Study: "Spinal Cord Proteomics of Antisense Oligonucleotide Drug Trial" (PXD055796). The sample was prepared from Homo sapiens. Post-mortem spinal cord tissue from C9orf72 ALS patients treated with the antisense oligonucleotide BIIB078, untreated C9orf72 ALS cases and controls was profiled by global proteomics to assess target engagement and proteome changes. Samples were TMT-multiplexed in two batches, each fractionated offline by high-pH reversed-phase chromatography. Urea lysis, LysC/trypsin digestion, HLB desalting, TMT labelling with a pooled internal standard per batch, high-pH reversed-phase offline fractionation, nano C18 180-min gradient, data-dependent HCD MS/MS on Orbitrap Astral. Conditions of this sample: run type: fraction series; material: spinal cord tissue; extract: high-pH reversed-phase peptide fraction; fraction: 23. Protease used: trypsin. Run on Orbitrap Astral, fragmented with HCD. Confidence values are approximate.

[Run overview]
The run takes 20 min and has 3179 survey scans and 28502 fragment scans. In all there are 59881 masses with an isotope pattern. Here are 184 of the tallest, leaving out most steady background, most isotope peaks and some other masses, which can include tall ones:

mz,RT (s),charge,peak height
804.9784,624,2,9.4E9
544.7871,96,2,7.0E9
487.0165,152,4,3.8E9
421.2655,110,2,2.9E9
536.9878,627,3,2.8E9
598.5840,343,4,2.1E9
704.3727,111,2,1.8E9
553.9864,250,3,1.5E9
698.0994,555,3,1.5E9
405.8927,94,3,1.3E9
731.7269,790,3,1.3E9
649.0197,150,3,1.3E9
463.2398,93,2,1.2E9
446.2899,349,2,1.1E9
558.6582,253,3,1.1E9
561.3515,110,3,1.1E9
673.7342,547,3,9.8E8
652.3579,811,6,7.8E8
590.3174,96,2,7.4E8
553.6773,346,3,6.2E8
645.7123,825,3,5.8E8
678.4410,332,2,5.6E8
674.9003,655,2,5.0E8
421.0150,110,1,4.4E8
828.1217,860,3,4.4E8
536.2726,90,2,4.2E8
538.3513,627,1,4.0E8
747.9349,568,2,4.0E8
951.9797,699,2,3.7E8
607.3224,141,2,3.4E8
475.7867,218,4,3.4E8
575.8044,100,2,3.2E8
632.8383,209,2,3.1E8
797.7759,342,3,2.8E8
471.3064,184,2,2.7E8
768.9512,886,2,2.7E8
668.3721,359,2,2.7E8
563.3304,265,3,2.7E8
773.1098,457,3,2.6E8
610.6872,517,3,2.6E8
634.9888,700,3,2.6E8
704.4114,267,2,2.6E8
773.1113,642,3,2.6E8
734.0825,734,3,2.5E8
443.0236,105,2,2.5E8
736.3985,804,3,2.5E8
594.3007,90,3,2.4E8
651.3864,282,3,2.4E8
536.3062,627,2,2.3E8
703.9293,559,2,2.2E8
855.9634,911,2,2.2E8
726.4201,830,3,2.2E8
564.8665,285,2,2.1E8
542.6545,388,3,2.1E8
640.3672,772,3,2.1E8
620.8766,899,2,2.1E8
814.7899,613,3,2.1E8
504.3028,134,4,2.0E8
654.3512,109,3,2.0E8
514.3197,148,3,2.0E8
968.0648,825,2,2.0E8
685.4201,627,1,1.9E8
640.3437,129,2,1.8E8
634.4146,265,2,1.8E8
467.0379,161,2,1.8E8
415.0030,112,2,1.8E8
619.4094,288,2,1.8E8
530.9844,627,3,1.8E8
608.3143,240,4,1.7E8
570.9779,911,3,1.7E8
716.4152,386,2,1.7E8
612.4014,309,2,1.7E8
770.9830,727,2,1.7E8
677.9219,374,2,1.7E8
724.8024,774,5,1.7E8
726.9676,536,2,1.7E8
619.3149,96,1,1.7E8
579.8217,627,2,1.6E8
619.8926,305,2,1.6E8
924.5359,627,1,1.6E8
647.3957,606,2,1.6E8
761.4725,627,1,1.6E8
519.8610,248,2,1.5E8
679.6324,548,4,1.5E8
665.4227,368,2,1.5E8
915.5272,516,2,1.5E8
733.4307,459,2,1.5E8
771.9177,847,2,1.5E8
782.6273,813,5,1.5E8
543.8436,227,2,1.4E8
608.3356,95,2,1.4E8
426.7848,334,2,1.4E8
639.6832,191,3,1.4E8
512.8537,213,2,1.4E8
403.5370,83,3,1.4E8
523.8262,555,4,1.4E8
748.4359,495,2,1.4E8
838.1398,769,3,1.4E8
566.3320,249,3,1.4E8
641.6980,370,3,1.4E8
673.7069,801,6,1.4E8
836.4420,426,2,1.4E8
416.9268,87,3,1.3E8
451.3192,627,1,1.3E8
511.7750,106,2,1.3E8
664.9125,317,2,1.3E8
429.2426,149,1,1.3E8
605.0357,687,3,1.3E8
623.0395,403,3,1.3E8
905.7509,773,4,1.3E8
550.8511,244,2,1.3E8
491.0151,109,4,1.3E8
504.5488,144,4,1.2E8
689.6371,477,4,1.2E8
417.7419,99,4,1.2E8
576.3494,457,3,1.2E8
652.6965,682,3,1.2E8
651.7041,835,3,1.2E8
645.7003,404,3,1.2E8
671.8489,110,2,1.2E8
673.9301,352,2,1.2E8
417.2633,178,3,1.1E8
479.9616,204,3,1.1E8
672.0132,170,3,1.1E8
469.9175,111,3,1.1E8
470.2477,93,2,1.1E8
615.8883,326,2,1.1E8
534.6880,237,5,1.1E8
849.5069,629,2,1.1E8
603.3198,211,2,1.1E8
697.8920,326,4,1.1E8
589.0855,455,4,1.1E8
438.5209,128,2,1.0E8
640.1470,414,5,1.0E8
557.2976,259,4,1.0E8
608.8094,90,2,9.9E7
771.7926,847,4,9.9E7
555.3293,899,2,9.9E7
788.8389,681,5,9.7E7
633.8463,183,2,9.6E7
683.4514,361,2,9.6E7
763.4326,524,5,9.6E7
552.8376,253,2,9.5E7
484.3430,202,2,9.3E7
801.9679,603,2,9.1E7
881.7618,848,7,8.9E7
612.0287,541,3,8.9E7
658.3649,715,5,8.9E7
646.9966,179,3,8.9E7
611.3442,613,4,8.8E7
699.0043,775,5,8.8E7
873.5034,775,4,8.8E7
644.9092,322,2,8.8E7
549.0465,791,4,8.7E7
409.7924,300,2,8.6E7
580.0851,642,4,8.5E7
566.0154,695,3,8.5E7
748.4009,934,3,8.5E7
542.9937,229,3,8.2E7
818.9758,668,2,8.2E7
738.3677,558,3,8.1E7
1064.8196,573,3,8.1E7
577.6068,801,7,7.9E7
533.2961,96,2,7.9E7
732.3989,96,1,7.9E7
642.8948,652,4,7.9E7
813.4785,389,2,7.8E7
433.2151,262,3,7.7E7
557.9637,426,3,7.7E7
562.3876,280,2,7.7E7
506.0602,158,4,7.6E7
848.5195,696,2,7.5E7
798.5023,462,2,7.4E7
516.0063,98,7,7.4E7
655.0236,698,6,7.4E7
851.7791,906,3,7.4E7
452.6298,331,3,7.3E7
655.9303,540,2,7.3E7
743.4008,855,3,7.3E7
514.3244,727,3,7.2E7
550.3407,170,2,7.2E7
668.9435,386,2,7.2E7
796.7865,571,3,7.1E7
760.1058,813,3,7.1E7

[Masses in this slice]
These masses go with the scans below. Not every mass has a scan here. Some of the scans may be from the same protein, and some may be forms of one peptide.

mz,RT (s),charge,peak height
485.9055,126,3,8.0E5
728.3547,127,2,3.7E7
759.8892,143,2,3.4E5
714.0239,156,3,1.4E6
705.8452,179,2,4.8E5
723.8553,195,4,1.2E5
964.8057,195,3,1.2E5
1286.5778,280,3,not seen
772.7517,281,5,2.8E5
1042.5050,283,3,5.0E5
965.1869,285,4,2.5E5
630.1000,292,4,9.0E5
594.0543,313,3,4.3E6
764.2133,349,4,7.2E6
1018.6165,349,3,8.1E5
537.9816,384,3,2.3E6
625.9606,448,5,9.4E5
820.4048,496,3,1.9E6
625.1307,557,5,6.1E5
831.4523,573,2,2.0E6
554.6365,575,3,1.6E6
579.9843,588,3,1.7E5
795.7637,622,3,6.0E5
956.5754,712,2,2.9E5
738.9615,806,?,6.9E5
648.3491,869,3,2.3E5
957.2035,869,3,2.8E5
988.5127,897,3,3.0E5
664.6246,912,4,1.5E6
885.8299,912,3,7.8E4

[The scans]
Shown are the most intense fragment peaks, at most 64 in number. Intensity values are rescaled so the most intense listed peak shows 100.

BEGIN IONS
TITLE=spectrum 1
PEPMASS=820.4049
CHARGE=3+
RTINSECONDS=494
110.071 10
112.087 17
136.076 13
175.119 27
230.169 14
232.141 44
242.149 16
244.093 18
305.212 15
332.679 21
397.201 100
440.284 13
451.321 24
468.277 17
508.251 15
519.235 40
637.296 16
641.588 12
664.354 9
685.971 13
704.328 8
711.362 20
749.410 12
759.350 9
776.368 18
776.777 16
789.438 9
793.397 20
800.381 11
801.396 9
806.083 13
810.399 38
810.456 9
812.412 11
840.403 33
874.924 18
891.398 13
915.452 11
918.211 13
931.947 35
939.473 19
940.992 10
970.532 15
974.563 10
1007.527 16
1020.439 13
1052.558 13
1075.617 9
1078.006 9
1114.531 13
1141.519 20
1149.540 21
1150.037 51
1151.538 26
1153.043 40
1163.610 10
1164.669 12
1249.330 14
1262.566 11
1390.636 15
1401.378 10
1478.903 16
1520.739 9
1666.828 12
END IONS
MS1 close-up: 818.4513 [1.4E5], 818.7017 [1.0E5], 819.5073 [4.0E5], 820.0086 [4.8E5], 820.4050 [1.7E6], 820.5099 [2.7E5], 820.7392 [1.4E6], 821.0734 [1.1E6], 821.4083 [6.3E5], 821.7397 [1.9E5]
ID: [TMTpro]-YENEVLQLEEDERFEGR
Confidence in the match: 0.99
From: Sodium channel regulatory subunit beta-1 (SCN1B, Q07699)
What each peak is:
- 112.09: immonium R-NH3
- 136.08: immonium Y
- 175.12: y1
- 232.14: y2
- 242.15: internal-LQ
- 244.09: internal-EN
- 305.21: intact tag
- 332.68: y5^2
- 397.20: y6^2
- 440.28: a1
- 468.28: b1
- 508.25: y4
- 519.24: y8^2
- 664.35: y5
- 704.33: y11^2
- 711.36: b3
- 776.37: y6-NH3
- 793.40: y6
- 801.40: y13-H2O^2
- 810.40: y13^2
- 812.41: a4
- 840.40: b4
- 874.92: y14^2
- 891.40: y7-NH3
- 931.95: y15^2
- 939.47: b5
- 1020.44: y8-NH3
- 1052.56: b6
- 1114.53: b15^2
- 1262.57: y10-NH3
- 1520.74: y12

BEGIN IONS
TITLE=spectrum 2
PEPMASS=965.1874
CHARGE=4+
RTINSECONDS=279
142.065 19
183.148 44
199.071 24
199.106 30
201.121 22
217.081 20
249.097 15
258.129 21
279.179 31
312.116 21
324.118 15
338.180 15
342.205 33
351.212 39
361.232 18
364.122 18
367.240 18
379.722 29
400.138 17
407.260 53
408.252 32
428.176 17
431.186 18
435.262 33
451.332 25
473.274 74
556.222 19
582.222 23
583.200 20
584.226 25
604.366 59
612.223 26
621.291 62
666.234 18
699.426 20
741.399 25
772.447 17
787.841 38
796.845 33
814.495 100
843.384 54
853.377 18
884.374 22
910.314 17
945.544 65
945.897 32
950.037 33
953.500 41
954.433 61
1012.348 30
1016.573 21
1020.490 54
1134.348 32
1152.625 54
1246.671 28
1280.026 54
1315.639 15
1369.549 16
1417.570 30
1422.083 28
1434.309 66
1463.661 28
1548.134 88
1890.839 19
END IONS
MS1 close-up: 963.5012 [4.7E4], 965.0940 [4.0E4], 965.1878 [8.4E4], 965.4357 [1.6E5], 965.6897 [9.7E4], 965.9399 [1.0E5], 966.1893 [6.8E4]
ID: [TMTpro]-TPTPLMANDSTETSEAGEEEEDHEGDSENK[TMTpro]
Confidence in the match: 0.60
From: Synaptic vesicle membrane protein VAT-1 homolog-like (VAT1L, Q9HCJ6), if the peptide is right
What each peak is:
- 604.37: b3
- 787.84: y11-H2O^2
- 796.85: y11^2
- 814.50: b5
- 945.54: b6
- 945.90: y14-NH3^2
- 953.50: y6
- 1016.57: b7
- 1315.64: b10-NH3
- 1463.66: y10

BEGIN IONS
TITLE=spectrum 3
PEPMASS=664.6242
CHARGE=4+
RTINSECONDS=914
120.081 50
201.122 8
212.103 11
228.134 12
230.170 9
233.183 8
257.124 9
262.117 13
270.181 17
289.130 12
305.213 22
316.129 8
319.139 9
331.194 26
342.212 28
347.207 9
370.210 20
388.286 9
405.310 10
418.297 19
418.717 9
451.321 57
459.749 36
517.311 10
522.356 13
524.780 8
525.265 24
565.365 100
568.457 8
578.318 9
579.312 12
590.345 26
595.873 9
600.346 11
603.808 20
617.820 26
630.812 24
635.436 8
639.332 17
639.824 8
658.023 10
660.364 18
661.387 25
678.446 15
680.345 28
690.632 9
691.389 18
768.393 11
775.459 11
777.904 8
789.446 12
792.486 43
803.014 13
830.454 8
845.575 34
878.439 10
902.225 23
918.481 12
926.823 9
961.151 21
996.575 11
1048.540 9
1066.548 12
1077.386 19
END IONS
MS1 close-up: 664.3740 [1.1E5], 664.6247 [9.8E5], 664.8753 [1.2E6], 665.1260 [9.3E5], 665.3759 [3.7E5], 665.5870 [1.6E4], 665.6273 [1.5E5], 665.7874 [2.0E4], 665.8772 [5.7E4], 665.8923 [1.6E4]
ID: [TMTpro]-LGDAQEMR[Deamidated]AVVLAGFGGLNK[TMTpro]
Confidence in the match: 0.90
From: Synaptic vesicle membrane protein VAT-1 homolog-like (VAT1L, Q9HCJ6)
What each peak is:
- 120.08: immonium F
- 228.13: internal-LN
- 262.12: internal-GFG
- 270.18: internal-AVV
- 289.13: internal-MR[Deamidated]
- 305.21: intact tag
- 319.14: internal-GFGG
- 418.30: b1
- 451.32: y1
- 565.37: y2
- 590.35: b3
- 603.81: b8^2
- 630.81: b9-NH3^2
- 639.33: b9^2
- 660.36: prec-NH3^4
- 661.39: b4
- 678.45: y3
- 680.35: b10-NH3^2
- 775.46: y5-NH3
- 789.45: b5
- 792.49: y5
- 830.45: b13^2
- 918.48: b6
- 996.58: y7

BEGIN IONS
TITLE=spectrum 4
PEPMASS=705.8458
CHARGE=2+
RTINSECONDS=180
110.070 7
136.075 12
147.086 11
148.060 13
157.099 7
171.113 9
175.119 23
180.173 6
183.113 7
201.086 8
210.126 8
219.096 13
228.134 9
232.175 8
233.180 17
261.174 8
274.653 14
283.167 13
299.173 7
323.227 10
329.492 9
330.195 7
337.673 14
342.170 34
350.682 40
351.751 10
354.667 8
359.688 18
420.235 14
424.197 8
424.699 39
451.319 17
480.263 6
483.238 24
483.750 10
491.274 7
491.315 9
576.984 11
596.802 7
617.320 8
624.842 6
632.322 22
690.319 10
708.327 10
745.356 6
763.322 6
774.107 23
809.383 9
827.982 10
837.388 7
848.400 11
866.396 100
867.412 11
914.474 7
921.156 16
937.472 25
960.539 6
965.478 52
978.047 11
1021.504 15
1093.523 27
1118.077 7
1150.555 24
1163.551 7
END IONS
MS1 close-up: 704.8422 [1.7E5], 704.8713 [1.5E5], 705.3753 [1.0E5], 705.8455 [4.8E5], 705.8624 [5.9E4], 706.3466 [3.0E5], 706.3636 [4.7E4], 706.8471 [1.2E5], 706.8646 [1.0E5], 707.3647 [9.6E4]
ID: [TMTpro]-ENC[Carbamidomethyl]TGVQVAE
Confidence in the match: 0.99
From: Sodium channel regulatory subunit beta-1 (SCN1B, Q07699)
What each peak is:
- 148.06: y1
- 201.09: y2-H2O
- 219.10: y2
- 299.17: internal-QVA
- 690.32: b3-H2O
- 708.33: b3
- 866.40: b5
- 1093.52: b7

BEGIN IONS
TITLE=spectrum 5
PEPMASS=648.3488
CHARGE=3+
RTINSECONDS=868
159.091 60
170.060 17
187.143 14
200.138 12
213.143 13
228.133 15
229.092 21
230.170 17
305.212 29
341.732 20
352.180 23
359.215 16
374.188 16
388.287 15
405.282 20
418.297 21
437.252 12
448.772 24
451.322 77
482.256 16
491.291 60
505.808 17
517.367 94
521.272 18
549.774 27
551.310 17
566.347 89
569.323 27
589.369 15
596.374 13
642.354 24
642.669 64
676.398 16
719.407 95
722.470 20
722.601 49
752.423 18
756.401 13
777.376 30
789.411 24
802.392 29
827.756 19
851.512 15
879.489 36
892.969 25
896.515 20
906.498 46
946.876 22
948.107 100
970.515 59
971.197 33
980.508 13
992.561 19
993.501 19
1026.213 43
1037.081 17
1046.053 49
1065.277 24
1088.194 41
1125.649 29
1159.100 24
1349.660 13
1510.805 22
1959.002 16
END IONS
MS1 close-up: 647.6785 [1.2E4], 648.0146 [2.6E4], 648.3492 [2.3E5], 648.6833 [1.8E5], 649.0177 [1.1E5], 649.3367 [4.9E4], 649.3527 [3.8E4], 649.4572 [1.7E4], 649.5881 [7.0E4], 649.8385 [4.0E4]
ID: [TMTpro]-WLDMLNNWDK[TMTpro]
Confidence in the match: 0.85
From: TBC1 domain family member 10A (TBC1D10A, Q9BXI6)
What each peak is:
- 159.09: immonium W
- 305.21: intact tag
- 451.32: y1
- 491.29: b1
- 566.35: y2
- 642.35: prec-H2O^3
- 642.67: prec-NH3^3
- 719.41: b3
- 752.42: y3
- 980.51: y5

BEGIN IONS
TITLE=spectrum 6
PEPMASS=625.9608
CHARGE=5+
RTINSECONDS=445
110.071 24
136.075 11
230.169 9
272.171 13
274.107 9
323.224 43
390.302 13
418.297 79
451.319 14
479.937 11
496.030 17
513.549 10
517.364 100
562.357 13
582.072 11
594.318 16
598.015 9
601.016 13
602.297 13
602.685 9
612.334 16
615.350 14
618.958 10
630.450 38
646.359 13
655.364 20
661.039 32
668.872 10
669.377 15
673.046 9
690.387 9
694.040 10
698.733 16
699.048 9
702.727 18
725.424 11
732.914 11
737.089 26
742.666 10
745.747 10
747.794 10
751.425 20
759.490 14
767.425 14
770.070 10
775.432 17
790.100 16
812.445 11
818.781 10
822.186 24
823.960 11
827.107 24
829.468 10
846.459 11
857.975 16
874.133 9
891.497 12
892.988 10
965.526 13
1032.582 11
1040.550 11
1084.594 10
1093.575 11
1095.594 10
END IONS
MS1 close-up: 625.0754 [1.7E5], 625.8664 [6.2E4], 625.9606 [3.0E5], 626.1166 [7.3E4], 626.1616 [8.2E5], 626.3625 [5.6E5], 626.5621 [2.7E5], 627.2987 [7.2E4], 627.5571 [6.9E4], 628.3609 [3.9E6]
ID: [TMTpro]-VIPSQEHLNGPLPVPFTNGEIQK[TMTpro] via the M+3 peak
Confidence in the match: 0.40
From: Na(+)/H(+) exchange regulatory cofactor NHE-RF1 (NHERF1, O14745), if the peptide is right
What each peak is:
- 110.07: immonium H
- 451.32: y1
- 517.36: b2
- 562.36: y2-NH3
- 612.33: y8-NH3^2
- 669.38: y9^2
- 690.39: b10^2
- 767.43: y11^2
- 823.96: y12^2
- 1095.59: b7

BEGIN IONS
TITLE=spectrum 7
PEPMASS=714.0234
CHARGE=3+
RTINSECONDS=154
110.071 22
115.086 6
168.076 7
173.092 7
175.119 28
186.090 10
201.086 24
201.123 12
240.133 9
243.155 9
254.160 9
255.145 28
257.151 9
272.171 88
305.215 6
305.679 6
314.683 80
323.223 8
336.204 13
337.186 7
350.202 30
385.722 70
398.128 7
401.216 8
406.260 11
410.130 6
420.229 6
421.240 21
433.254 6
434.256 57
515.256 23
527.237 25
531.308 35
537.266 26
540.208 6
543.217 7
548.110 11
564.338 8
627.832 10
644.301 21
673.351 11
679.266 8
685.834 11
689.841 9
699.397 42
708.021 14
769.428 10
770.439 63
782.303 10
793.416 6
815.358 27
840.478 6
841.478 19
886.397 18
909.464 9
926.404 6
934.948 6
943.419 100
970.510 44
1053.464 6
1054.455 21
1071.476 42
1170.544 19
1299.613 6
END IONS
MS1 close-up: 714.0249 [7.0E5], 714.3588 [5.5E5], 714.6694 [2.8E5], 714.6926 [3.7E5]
ID: [TMTpro]-EPPAAAEVQGAGNENEPR
Confidence in the match: 0.99
From: Na(+)/H(+) exchange regulatory cofactor NHE-RF1 (NHERF1, O14745)
What each peak is:
- 173.09: internal-AE-CO
- 175.12: y1
- 201.09: internal-AE
- 240.13: internal-PAA
- 254.16: y2-H2O
- 255.15: y2-NH3
- 272.17: y2
- 305.22: intact tag
- 337.19: internal-PPAA
- 401.22: y3
- 406.26: a1
- 434.26: b1
- 515.26: y4
- 527.24: y10-H2O^2
- 531.31: b2
- 537.27: internal-PPAAAE
- 644.30: y5
- 699.40: b4
- 708.02: prec-H2O^3
- 770.44: b5
- 815.36: y7
- 841.48: b6
- 886.40: y8
- 926.40: y9-NH3
- 943.42: y9
- 970.51: b7
- 1053.46: y10-H2O
- 1054.46: y10-NH3
- 1071.48: y10
- 1170.54: y11

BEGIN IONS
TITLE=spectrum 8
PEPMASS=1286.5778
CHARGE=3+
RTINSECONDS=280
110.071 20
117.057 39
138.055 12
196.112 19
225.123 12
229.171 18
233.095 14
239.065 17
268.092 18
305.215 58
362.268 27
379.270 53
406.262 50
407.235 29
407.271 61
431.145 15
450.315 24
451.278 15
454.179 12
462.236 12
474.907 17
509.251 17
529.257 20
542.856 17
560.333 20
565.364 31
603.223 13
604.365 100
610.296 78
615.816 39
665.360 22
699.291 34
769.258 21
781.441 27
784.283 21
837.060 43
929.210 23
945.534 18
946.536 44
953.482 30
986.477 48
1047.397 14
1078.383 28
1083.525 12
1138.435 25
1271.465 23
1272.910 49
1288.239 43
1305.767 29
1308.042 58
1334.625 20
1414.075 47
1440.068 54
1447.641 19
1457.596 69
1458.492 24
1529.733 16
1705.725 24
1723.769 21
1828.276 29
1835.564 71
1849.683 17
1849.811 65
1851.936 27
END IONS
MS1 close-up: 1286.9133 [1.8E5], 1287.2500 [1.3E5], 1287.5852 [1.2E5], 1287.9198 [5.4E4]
ID: [TMTpro]-TPTPLMANDSTETSEAGEEEEDHEGDSENK[TMTpro]
Confidence in the match: 0.90
From: Synaptic vesicle membrane protein VAT-1 homolog-like (VAT1L, Q9HCJ6)
What each peak is:
- 110.07: immonium H
- 305.22: intact tag
- 406.26: b1
- 565.36: y2
- 604.37: b3
- 610.30: y8^2
- 781.44: y4
- 945.53: b6
- 953.48: y6
- 1334.63: y9

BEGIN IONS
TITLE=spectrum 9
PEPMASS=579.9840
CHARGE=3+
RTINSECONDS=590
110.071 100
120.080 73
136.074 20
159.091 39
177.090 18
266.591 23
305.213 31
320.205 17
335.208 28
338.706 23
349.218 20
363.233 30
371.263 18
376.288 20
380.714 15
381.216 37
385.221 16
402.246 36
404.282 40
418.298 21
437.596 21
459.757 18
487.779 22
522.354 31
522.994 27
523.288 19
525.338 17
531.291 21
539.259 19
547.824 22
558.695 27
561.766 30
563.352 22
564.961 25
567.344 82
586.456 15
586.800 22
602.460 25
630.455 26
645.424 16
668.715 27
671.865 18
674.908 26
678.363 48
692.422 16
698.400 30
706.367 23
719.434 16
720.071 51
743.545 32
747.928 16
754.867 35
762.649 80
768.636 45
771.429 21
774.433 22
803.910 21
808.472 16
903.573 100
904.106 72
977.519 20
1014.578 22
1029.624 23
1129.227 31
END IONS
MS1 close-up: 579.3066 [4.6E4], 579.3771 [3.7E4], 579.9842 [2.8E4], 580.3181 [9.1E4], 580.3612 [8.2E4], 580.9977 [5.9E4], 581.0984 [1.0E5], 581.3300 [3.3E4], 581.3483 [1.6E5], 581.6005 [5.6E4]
ID: [TMTpro]-VYHGWLFEGLGR
Confidence in the match: 0.99
From: Src-like-adapter (SLA, Q13239)
What each peak is:
- 110.07: immonium H
- 120.08: immonium F
- 136.07: immonium Y
- 159.09: immonium W
- 305.21: intact tag
- 376.29: a1
- 381.22: b4^2
- 385.22: y4-NH3
- 402.25: y4
- 404.28: b1
- 531.29: y5
- 567.34: b2
- 678.36: y6
- 977.52: y8

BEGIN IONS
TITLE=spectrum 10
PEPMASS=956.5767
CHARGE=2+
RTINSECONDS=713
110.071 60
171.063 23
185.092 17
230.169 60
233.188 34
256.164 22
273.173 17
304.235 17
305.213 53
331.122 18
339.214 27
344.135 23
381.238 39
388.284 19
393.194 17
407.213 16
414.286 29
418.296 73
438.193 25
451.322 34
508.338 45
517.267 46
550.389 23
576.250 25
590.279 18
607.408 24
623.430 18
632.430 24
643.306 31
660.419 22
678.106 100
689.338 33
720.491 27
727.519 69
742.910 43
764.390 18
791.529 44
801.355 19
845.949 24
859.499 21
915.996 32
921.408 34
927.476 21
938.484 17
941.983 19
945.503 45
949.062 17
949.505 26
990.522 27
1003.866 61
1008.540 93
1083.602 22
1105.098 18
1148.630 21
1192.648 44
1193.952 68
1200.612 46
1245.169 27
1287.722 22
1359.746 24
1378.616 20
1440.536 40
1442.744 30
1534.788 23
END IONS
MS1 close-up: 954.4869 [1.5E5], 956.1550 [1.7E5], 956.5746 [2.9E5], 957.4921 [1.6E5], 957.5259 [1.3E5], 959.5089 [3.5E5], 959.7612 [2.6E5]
ID: [TMTpro]-LLETC[Carbamidomethyl]SIALVGK[TMTpro]
Confidence in the match: 0.99
From: CTP synthase 1 (CTPS1, P17812)
What each peak is:
- 305.21: intact tag
- 418.30: b1
- 451.32: y1
- 508.34: y2
- 607.41: y3
- 632.43: a3
- 660.42: b3
- 720.49: y4
- 791.53: y5
- 990.52: b6-H2O
- 1008.54: b6
- 1192.65: b8
- 1287.72: b9-H2O

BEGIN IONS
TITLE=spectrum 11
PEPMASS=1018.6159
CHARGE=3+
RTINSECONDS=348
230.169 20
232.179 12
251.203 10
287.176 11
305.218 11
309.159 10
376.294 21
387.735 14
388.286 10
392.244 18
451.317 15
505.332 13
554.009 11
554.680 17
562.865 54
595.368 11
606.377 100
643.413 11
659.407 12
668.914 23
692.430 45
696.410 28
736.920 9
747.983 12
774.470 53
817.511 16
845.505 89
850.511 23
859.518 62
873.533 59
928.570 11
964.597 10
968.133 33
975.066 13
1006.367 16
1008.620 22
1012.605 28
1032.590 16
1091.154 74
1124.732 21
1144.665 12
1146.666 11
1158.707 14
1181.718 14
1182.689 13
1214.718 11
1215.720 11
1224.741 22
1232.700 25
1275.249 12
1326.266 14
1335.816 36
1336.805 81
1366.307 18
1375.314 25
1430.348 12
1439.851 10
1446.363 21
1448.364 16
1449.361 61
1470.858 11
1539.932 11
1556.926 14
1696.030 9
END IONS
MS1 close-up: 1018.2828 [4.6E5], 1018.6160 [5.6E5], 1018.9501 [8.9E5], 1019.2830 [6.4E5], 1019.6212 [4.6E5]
ID: [TMTpro]-SLTPAVPVESK[TMTpro]PDK[TMTpro]PSGK[TMTpro]
Confidence in the match: 0.99
From: Calpastatin (CAST, P20810)
What each peak is:
- 392.24: b1
- 451.32: y1
- 505.33: b2
- 562.87: y5^2
- 595.37: y3
- 606.38: b3
- 668.91: y7^2
- 692.43: y4
- 774.47: b5
- 845.51: internal-PVESK[TMTpro]
- 850.51: b11-H2O^2
- 859.52: b11^2
- 873.53: b6
- 928.57: y9^2
- 1012.61: prec-H2O^3
- 1091.15: y12^2
- 1124.73: y5
- 1181.72: b14^2
- 1215.72: y15-H2O^2
- 1224.74: y15^2
- 1275.25: y16^2
- 1336.81: y7

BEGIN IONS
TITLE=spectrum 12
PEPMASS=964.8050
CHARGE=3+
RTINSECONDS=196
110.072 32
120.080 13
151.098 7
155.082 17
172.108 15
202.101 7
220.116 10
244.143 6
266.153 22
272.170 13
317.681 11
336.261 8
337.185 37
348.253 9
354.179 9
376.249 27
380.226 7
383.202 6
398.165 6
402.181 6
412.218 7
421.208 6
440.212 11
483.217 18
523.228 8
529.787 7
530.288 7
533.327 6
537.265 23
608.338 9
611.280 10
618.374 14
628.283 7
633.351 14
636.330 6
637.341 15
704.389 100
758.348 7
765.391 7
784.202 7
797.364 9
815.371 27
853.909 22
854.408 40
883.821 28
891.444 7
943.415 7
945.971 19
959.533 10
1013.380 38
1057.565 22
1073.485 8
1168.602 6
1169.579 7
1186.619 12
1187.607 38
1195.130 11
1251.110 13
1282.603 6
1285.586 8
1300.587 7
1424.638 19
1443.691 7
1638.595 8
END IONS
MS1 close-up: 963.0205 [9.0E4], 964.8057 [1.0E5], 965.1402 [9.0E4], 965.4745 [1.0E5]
Against scan 7, this peptide measures about 752.34 Da heavier. Recurring here: scan 7's y2, y7 and y9. Shifted by that mass: scan 7's b1 to 1186.62 (b9 here).
ID: [TMTpro]-AQEAPGQAEPPAAAEVQGAGNENEPR
Confidence in the match: 0.90
From: Na(+)/H(+) exchange regulatory cofactor NHE-RF1 (NHERF1, O14745)
What each peak is:
- 272.17: y2
- 337.19: internal-PPAA
- 348.25: a1
- 354.18: internal-APGQ
- 376.25: b1
- 383.20: y3-H2O
- 440.21: internal-PAAAE
- 483.22: internal-PGQAE
- 537.27: internal-PPAAAE
- 633.35: b3
- 704.39: b4
- 758.35: y6
- 797.36: y7-H2O
- 815.37: y7
- 853.91: y17^2
- 854.41: y17^2 iso1
- 943.42: y9
- 1057.57: b8
- 1168.60: b9-H2O
- 1169.58: b9-NH3
- 1186.62: b9
- 1424.64: y14-NH3

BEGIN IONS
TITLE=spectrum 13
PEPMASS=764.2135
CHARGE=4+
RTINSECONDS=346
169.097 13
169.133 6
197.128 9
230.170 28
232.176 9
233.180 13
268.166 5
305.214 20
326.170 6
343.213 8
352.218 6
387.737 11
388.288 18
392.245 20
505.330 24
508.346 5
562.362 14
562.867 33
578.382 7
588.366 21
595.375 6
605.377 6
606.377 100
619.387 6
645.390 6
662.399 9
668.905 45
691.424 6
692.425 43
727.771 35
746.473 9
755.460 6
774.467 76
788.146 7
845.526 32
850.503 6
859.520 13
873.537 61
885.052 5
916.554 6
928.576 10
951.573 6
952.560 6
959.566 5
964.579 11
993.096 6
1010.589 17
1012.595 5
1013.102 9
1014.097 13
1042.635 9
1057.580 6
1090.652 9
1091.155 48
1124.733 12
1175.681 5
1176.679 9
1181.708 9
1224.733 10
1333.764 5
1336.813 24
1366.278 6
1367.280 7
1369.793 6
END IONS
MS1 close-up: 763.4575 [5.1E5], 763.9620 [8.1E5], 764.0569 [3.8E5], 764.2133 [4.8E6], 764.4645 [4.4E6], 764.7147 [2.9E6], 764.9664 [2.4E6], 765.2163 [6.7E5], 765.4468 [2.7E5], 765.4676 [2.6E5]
The same neutral mass as scan 11, in a different charge state and at about the same time. The peaks in common include scan 11's y4, y5, y5^2, y7, y7^2, y9^2, y12^2 and y15^2.
ID: [TMTpro]-SLTPAVPVESK[TMTpro]PDK[TMTpro]PSGK[TMTpro]
Confidence in the match: 0.99
From: Calpastatin (CAST, P20810)
What each peak is:
- 169.10: internal-PA
- 169.13: internal-VP-CO
- 197.13: internal-VP
- 268.17: internal-PAV
- 305.21: intact tag
- 326.17: internal-PVE
- 392.25: b1
- 505.33: b2
- 508.35: y2
- 562.87: y5^2
- 578.38: a3
- 588.37: b3-H2O
- 595.38: y3
- 606.38: b3
- 619.39: y9^3
- 645.39: internal-K[TMTpro]PD
- 662.40: y10^3
- 668.91: y7^2
- 692.43: y4
- 727.77: y12^3
- 746.47: a5
- 774.47: b5
- 788.15: b14^3
- 850.50: y16^3
- 859.52: b11^2
- 873.54: b6
- 885.05: y8^2
- 928.58: y9^2
- 993.10: y10^2
- 1042.64: y11^2
- 1091.16: y12^2
- 1124.73: y5
- 1181.71: b14^2
- 1224.73: y15^2
- 1336.81: y7

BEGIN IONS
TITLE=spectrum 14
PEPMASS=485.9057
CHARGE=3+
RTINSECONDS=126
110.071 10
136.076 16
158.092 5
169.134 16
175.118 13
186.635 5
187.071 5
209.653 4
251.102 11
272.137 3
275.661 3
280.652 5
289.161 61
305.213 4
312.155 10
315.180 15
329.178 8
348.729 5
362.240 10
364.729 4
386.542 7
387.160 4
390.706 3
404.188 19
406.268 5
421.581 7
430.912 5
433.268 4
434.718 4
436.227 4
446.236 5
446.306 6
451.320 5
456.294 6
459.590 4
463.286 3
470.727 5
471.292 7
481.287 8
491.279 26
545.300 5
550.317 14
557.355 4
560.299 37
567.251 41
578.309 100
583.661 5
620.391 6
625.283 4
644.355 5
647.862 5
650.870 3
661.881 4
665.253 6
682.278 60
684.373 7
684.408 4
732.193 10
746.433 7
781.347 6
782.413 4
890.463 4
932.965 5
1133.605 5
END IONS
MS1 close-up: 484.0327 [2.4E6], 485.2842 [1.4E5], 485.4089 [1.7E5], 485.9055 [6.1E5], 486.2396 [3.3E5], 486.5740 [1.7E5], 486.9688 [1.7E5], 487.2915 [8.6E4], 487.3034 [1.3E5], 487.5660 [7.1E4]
ID: [TMTpro]-GESPVDYDGGR
Confidence in the match: 0.99
From: Protein disulfide-isomerase A6 (PDIA6, Q15084)
What each peak is:
- 136.08: immonium Y
- 158.09: y1-NH3
- 175.12: y1
- 272.14: y3-NH3
- 289.16: y3
- 305.21: intact tag
- 312.16: internal-PVD
- 387.16: y4-NH3
- 404.19: y4
- 463.29: a2
- 491.28: b2
- 550.32: a3
- 560.30: b3-H2O
- 567.25: y5
- 578.31: b3
- 665.25: y6-NH3
- 682.28: y6
- 781.35: y7

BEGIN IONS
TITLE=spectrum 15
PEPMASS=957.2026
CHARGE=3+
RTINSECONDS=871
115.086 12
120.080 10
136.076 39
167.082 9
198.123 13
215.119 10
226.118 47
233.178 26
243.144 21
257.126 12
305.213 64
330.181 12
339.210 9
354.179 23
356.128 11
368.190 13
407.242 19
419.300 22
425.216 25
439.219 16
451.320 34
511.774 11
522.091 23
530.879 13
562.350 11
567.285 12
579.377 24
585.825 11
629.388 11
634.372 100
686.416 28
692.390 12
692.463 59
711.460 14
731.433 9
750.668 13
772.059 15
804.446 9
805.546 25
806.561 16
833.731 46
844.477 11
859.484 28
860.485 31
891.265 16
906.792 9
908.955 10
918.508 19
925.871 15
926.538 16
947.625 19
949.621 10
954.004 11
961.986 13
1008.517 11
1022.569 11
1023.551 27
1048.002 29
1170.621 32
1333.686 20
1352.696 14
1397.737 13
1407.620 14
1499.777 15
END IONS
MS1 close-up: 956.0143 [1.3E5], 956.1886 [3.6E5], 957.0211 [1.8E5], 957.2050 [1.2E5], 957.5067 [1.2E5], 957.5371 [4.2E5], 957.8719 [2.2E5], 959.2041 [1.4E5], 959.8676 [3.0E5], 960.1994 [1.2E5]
ID: [TMTpro]-ITDPQYFLDTPQQAAAILQK[TMTpro]
Confidence in the match: 0.99
From: Putative hydroxypyruvate isomerase (HYI, Q5T013)
What each peak is:
- 120.08: immonium F
- 136.08: immonium Y
- 305.21: intact tag
- 354.18: internal-PQQ
- 425.22: internal-PQQA
- 451.32: y1
- 562.35: y2-NH3
- 567.29: internal-PQQAAA
- 579.38: y2
- 634.37: b3
- 686.42: y10^2
- 692.46: y3
- 731.43: b4
- 805.55: y4
- 859.48: b5
- 947.63: y6
- 1397.74: b9

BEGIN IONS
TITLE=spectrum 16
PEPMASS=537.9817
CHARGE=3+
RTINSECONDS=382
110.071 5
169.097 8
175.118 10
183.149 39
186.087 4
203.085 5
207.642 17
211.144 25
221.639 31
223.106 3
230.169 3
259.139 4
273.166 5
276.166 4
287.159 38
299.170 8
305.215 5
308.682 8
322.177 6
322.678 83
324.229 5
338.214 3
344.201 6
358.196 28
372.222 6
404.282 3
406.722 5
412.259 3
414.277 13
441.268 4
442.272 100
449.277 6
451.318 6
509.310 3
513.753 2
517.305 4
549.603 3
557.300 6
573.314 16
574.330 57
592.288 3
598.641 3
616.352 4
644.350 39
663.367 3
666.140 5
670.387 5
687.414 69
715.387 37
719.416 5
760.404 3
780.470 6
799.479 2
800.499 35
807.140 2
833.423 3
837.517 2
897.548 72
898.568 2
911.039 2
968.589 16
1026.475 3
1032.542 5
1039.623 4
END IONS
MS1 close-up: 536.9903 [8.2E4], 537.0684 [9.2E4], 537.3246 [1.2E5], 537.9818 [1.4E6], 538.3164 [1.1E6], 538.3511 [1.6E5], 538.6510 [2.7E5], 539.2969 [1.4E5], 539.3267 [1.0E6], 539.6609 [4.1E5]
ID: [TMTpro]-HMAAPLIGQLTR
Confidence in the match: 0.99
From: Laminin subunit alpha-2 (LAMA2, P24043)
What each peak is:
- 110.07: immonium H
- 169.10: internal-AP
- 175.12: y1
- 183.15: internal-PL-CO
- 186.09: internal-GQ
- 203.09: internal-MA
- 211.14: internal-PL
- 221.64: b1^2
- 259.14: y2-NH3
- 276.17: y2
- 287.16: b2^2
- 299.17: internal-IGQ
- 305.22: intact tag
- 322.68: b3^2
- 324.23: internal-PLI
- 358.20: b4^2
- 372.22: y3-NH3
- 406.72: b5^2
- 414.28: a1
- 442.27: b1
- 449.28: y8^2
- 509.31: internal-PLIGQ
- 517.31: y4
- 557.30: y5-NH3
- 573.31: b2
- 574.33: y5
- 616.35: a3
- 644.35: b3
- 670.39: y6-NH3
- 687.41: y6
- 715.39: b4
- 719.42: b11^2
- 800.50: y7
- 897.55: y8
- 968.59: y9
- 1039.62: y10

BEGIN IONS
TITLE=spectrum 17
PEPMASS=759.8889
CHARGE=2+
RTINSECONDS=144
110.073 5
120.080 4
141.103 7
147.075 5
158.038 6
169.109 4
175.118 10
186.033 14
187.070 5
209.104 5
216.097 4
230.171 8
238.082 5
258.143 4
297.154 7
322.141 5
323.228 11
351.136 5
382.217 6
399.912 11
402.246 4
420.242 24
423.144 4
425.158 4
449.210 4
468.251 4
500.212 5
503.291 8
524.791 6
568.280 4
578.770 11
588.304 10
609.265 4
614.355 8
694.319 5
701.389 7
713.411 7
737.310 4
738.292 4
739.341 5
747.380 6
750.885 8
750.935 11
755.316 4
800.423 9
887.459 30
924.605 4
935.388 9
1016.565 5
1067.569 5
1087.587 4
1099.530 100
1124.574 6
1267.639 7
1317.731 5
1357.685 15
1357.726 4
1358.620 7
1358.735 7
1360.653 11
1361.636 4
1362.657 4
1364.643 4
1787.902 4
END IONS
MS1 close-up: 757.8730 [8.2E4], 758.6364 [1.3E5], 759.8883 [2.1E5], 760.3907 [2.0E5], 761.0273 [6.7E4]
ID: [TMTpro]-DPDSPAEASGLR
Confidence in the match: 0.75
From: Na(+)/H(+) exchange regulatory cofactor NHE-RF1 (NHERF1, O14745), if the peptide is right
What each peak is:
- 175.12: y1
- 216.10: internal-ASG
- 258.14: internal-SGL
- 420.24: b1
- 503.29: y5
- 750.89: prec-H2O^2
- 800.42: y8
- 887.46: y9
- 1099.53: y11

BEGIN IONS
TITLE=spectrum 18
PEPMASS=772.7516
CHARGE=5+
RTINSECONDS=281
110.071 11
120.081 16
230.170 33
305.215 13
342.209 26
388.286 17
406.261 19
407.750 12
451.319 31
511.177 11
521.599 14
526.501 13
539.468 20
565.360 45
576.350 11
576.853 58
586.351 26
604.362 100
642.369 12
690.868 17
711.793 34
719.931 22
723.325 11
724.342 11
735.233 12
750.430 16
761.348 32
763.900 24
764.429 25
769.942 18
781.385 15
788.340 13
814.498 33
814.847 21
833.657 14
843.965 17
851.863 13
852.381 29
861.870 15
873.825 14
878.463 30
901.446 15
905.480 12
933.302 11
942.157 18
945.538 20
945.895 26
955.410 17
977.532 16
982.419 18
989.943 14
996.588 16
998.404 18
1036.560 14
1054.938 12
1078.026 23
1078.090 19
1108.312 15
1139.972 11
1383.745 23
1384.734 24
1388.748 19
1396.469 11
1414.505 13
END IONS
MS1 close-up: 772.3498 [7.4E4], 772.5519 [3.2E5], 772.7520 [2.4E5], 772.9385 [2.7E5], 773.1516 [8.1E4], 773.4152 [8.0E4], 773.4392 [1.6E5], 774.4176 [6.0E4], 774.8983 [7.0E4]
ID: [TMTpro]-TPTPLMANDSTETSEAGEEEEDHEGDSENK[TMTpro] via the M+2 peak
Confidence in the match: 0.60
From: Synaptic vesicle membrane protein VAT-1 homolog-like (VAT1L, Q9HCJ6), if the peptide is right
What each peak is:
- 110.07: immonium H
- 305.22: intact tag
- 406.26: b1
- 451.32: y1
- 511.18: internal-EEDH
- 565.36: y2
- 586.35: b3-H2O
- 604.36: b3
- 723.33: y10-H2O^2
- 788.34: y11-NH3^2
- 814.50: b5
- 945.54: b6
- 945.90: y14-NH3^2
- 1139.97: y18-NH3^2

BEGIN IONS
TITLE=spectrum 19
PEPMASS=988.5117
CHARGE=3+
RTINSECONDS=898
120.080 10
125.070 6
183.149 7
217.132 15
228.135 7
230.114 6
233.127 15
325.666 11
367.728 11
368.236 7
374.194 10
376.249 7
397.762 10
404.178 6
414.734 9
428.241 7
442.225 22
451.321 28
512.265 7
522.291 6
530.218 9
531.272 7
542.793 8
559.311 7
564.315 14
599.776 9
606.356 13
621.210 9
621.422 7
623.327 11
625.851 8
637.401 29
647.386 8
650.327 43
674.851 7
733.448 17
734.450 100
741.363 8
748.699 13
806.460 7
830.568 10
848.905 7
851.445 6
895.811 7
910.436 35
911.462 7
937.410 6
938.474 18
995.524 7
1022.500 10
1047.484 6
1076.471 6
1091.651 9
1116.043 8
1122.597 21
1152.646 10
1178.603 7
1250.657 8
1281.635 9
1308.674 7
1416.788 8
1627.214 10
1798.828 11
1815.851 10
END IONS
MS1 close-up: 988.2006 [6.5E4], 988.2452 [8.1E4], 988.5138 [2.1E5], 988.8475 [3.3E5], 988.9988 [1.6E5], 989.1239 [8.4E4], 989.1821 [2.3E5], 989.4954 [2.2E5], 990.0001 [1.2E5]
ID: [TMTpro]-ANC[Carbamidomethyl]PYIVQFGSTDDPFLPWK[TMTpro]
Confidence in the match: 0.90
From: Serine hydrolase RBBP9 (RBBP9, O75884)
What each peak is:
- 120.08: immonium F
- 367.73: y3^2
- 376.25: b1
- 451.32: y1
- 637.40: y2
- 650.33: b3
- 734.45: y3
- 910.44: b5
- 1091.65: y6
- 1122.60: b7
- 1250.66: b8

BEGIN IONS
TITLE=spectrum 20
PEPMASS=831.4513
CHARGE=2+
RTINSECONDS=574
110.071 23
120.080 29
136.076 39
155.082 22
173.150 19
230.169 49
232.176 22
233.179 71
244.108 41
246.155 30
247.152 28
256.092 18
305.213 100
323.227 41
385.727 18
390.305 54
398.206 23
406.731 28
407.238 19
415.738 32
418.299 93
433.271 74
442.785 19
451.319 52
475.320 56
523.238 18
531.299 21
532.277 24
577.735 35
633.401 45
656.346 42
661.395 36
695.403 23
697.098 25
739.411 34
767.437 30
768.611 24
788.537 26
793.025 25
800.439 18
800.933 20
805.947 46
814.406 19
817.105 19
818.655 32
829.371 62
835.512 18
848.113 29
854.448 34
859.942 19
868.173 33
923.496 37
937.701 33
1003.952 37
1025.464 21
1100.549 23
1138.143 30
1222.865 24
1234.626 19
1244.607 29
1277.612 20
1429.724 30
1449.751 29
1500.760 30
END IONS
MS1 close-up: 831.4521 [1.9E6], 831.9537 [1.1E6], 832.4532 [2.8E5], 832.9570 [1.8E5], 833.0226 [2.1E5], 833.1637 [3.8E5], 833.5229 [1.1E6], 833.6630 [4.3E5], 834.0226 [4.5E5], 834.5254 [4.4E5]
ID: [TMTpro]-LGWFDC[Carbamidomethyl]QK[TMTpro]
Confidence in the match: 0.98
From: Exportin-7 (XPO7, Q9UIA9)
What each peak is:
- 120.08: immonium F
- 305.21: intact tag
- 390.31: a1
- 418.30: b1
- 451.32: y1
- 475.32: b2
- 633.40: a3
- 661.40: b3
- 739.41: y3
- 923.50: b5
- 1244.61: y7

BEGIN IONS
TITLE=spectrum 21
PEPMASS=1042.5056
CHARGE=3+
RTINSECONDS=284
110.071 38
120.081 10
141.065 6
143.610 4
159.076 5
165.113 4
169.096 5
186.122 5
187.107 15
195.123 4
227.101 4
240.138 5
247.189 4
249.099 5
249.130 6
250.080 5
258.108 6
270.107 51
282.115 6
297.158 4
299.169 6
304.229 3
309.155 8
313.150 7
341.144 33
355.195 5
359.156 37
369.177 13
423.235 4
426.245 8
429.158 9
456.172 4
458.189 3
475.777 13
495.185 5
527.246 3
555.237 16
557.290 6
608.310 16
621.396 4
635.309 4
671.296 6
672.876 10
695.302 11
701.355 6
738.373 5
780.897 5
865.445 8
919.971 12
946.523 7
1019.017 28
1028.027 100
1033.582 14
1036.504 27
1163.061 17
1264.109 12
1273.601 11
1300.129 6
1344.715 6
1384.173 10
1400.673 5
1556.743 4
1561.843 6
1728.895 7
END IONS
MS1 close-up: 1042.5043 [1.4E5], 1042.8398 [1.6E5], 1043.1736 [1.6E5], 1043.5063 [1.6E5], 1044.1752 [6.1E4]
ID: [Acetyl]-SASAPAAEGEGTPTQPASEK[TMTpro]EPEMPGPR
Confidence in the match: 0.90
From: Protein DEK (DEK, P35659)
What each peak is:
- 141.07: internal-AS-H2O
- 159.08: internal-AS
- 169.10: internal-AP
- 227.10: internal-EP
- 258.11: internal-AEG
- 270.11: b3-H2O
- 341.14: b4-H2O
- 359.16: b4
- 369.18: internal-PAAE
- 426.25: y4
- 527.25: b6
- 555.24: internal-PAAEGE
- 557.29: y5
- 672.88: y9^2
- 780.90: y11^2
- 919.97: y14-H2O^2
- 1019.02: y16-H2O^2
- 1028.03: y16^2
- 1036.50: prec-H2O^3
- 1163.06: b21-H2O^2
- 1300.13: y22^2
- 1344.72: y9
- 1384.17: y24^2
- 1728.90: y13

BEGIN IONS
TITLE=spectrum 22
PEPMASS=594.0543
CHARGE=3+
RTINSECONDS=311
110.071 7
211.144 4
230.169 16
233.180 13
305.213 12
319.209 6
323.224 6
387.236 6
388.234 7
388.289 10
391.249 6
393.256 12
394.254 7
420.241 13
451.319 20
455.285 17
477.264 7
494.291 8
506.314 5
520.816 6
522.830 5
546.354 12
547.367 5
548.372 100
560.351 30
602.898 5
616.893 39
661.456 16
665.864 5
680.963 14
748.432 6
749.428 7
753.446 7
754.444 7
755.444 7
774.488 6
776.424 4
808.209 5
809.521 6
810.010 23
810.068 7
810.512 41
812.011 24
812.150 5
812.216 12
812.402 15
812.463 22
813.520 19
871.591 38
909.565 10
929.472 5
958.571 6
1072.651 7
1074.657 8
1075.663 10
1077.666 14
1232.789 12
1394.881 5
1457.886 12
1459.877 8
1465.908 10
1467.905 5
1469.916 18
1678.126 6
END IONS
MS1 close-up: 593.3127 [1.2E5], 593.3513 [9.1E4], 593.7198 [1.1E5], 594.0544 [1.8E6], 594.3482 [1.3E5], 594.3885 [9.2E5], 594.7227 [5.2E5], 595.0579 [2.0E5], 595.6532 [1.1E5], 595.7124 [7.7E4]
ID: [TMTpro]-DGK[TMTpro]PLLPK[TMTpro]
Confidence in the match: 0.99
From: Calpastatin (CAST, P20810)
What each peak is:
- 305.21: intact tag
- 420.24: b1
- 451.32: y1
- 455.29: b3^2
- 477.26: b2
- 548.37: y2
- 560.35: b5^2
- 616.89: b6^2
- 661.46: y3
- 680.96: y7^2
- 871.59: y5
- 909.57: b3
- 1232.79: b6

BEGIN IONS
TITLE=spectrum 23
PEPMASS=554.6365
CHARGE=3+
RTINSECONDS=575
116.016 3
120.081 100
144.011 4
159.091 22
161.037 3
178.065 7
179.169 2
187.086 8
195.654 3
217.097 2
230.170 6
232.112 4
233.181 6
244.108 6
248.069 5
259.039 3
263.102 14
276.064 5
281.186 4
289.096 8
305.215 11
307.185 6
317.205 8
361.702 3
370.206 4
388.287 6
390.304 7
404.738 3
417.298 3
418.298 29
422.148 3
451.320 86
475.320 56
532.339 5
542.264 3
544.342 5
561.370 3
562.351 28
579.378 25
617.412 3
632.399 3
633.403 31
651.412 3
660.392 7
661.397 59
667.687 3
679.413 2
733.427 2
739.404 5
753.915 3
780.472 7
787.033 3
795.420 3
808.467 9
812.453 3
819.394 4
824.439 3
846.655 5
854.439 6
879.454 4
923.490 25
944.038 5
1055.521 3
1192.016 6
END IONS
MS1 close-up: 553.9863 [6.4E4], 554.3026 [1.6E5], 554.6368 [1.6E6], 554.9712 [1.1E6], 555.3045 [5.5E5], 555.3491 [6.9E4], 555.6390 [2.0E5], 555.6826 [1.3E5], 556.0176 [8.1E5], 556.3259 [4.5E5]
The same neutral mass as scan 20, at another charge and at about the same time. Shared peaks include that scan's b1, b2, b3, b5, y1 and y3.
ID: [TMTpro]-LGWFDC[Carbamidomethyl]QK[TMTpro]
Confidence in the match: 0.99
From: Exportin-7 (XPO7, Q9UIA9)
What each peak is:
- 120.08: immonium F
- 159.09: immonium W
- 244.11: internal-GW
- 248.07: internal-DC[Carbamidomethyl]-CO
- 263.10: internal-FD
- 276.06: internal-DC[Carbamidomethyl]
- 289.10: internal-C[Carbamidomethyl]Q
- 305.22: intact tag
- 370.21: y3^2
- 390.30: a1
- 418.30: b1
- 451.32: y1
- 475.32: b2
- 561.37: y2-H2O
- 562.35: y2-NH3
- 579.38: y2
- 633.40: a3
- 661.40: b3
- 739.40: y3
- 780.47: a4
- 808.47: b4
- 854.44: y4
- 923.49: b5

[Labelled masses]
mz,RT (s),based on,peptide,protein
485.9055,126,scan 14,[TMTpro]-GESPVDYDGGR,PDIA6
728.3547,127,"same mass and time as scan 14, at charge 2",[TMTpro]-GESPVDYDGGR,PDIA6
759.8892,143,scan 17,[TMTpro]-DPDSPAEASGLR (uncertain),"NHERF1, if the peptide is right"
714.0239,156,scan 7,[TMTpro]-EPPAAAEVQGAGNENEPR,NHERF1
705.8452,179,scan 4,[TMTpro]-ENC[Carbamidomethyl]TGVQVAE,SCN1B
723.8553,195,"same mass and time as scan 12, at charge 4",[TMTpro]-AQEAPGQAEPPAAAEVQGAGNENEPR,NHERF1
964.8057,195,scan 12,[TMTpro]-AQEAPGQAEPPAAAEVQGAGNENEPR,NHERF1
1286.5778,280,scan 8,[TMTpro]-TPTPLMANDSTETSEAGEEEEDHEGDSENK[TMTpro],VAT1L
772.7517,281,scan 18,[TMTpro]-TPTPLMANDSTETSEAGEEEEDHEGDSENK[TMTpro] via the M+2 peak (uncertain),"VAT1L, if the peptide is right"
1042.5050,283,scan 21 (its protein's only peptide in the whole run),[Acetyl]-SASAPAAEGEGTPTQPASEK[TMTpro]EPEMPGPR,DEK (rests on one peptide)
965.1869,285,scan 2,[TMTpro]-TPTPLMANDSTETSEAGEEEEDHEGDSENK[TMTpro] (uncertain),"VAT1L, if the peptide is right"
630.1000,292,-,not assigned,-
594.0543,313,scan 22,[TMTpro]-DGK[TMTpro]PLLPK[TMTpro],CAST
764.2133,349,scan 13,[TMTpro]-SLTPAVPVESK[TMTpro]PDK[TMTpro]PSGK[TMTpro],CAST
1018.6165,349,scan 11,[TMTpro]-SLTPAVPVESK[TMTpro]PDK[TMTpro]PSGK[TMTpro],CAST
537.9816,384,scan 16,[TMTpro]-HMAAPLIGQLTR,LAMA2
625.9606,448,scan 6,[TMTpro]-VIPSQEHLNGPLPVPFTNGEIQK[TMTpro] via the M+3 peak (only a guess),"NHERF1, if the peptide is right"
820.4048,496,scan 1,[TMTpro]-YENEVLQLEEDERFEGR,SCN1B
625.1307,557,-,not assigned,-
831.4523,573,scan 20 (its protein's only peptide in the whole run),[TMTpro]-LGWFDC[Carbamidomethyl]QK[TMTpro],XPO7 (rests on one peptide)
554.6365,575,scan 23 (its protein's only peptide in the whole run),[TMTpro]-LGWFDC[Carbamidomethyl]QK[TMTpro],XPO7 (rests on one peptide)
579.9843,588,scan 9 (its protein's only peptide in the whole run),[TMTpro]-VYHGWLFEGLGR,SLA (rests on one peptide)
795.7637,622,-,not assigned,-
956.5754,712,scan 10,[TMTpro]-LLETC[Carbamidomethyl]SIALVGK[TMTpro],CTPS1
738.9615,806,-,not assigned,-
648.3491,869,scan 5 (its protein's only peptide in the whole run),[TMTpro]-WLDMLNNWDK[TMTpro],TBC1D10A (rests on one peptide)
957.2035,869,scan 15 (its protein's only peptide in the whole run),[TMTpro]-ITDPQYFLDTPQQAAAILQK[TMTpro],HYI (rests on one peptide)
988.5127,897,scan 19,[TMTpro]-ANC[Carbamidomethyl]PYIVQFGSTDDPFLPWK[TMTpro],RBBP9
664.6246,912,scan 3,[TMTpro]-LGDAQEMR[Deamidated]AVVLAGFGGLNK[TMTpro],VAT1L
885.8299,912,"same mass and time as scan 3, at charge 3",[TMTpro]-LGDAQEMR[Deamidated]AVVLAGFGGLNK[TMTpro],VAT1L

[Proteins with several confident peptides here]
- Scans 1 and 4: 2 peptides of Sodium channel regulatory subunit beta-1 (SCN1B, Q07699). These scans cover residues 73-89 and 209-218 of its 218 residues.
- Scans 3 and 8: 2 peptides of Synaptic vesicle membrane protein VAT-1 homolog-like (VAT1L, Q9HCJ6). These scans cover residues 36-55 and 383-412 of its 419 residues. Scans 2 and 18 may belong here too.
- Scans 7 and 12: 2 peptides of Na(+)/H(+) exchange regulatory cofactor NHE-RF1 (NHERF1, O14745). These scans cover residues 113-138 of its 358 residues. Scans 6 and 17 may belong here too.
- Scans 11, 13 and 22: 2 peptides of Calpastatin (CAST, P20810). These scans cover residues 133-150 and 490-497 of its 708 residues.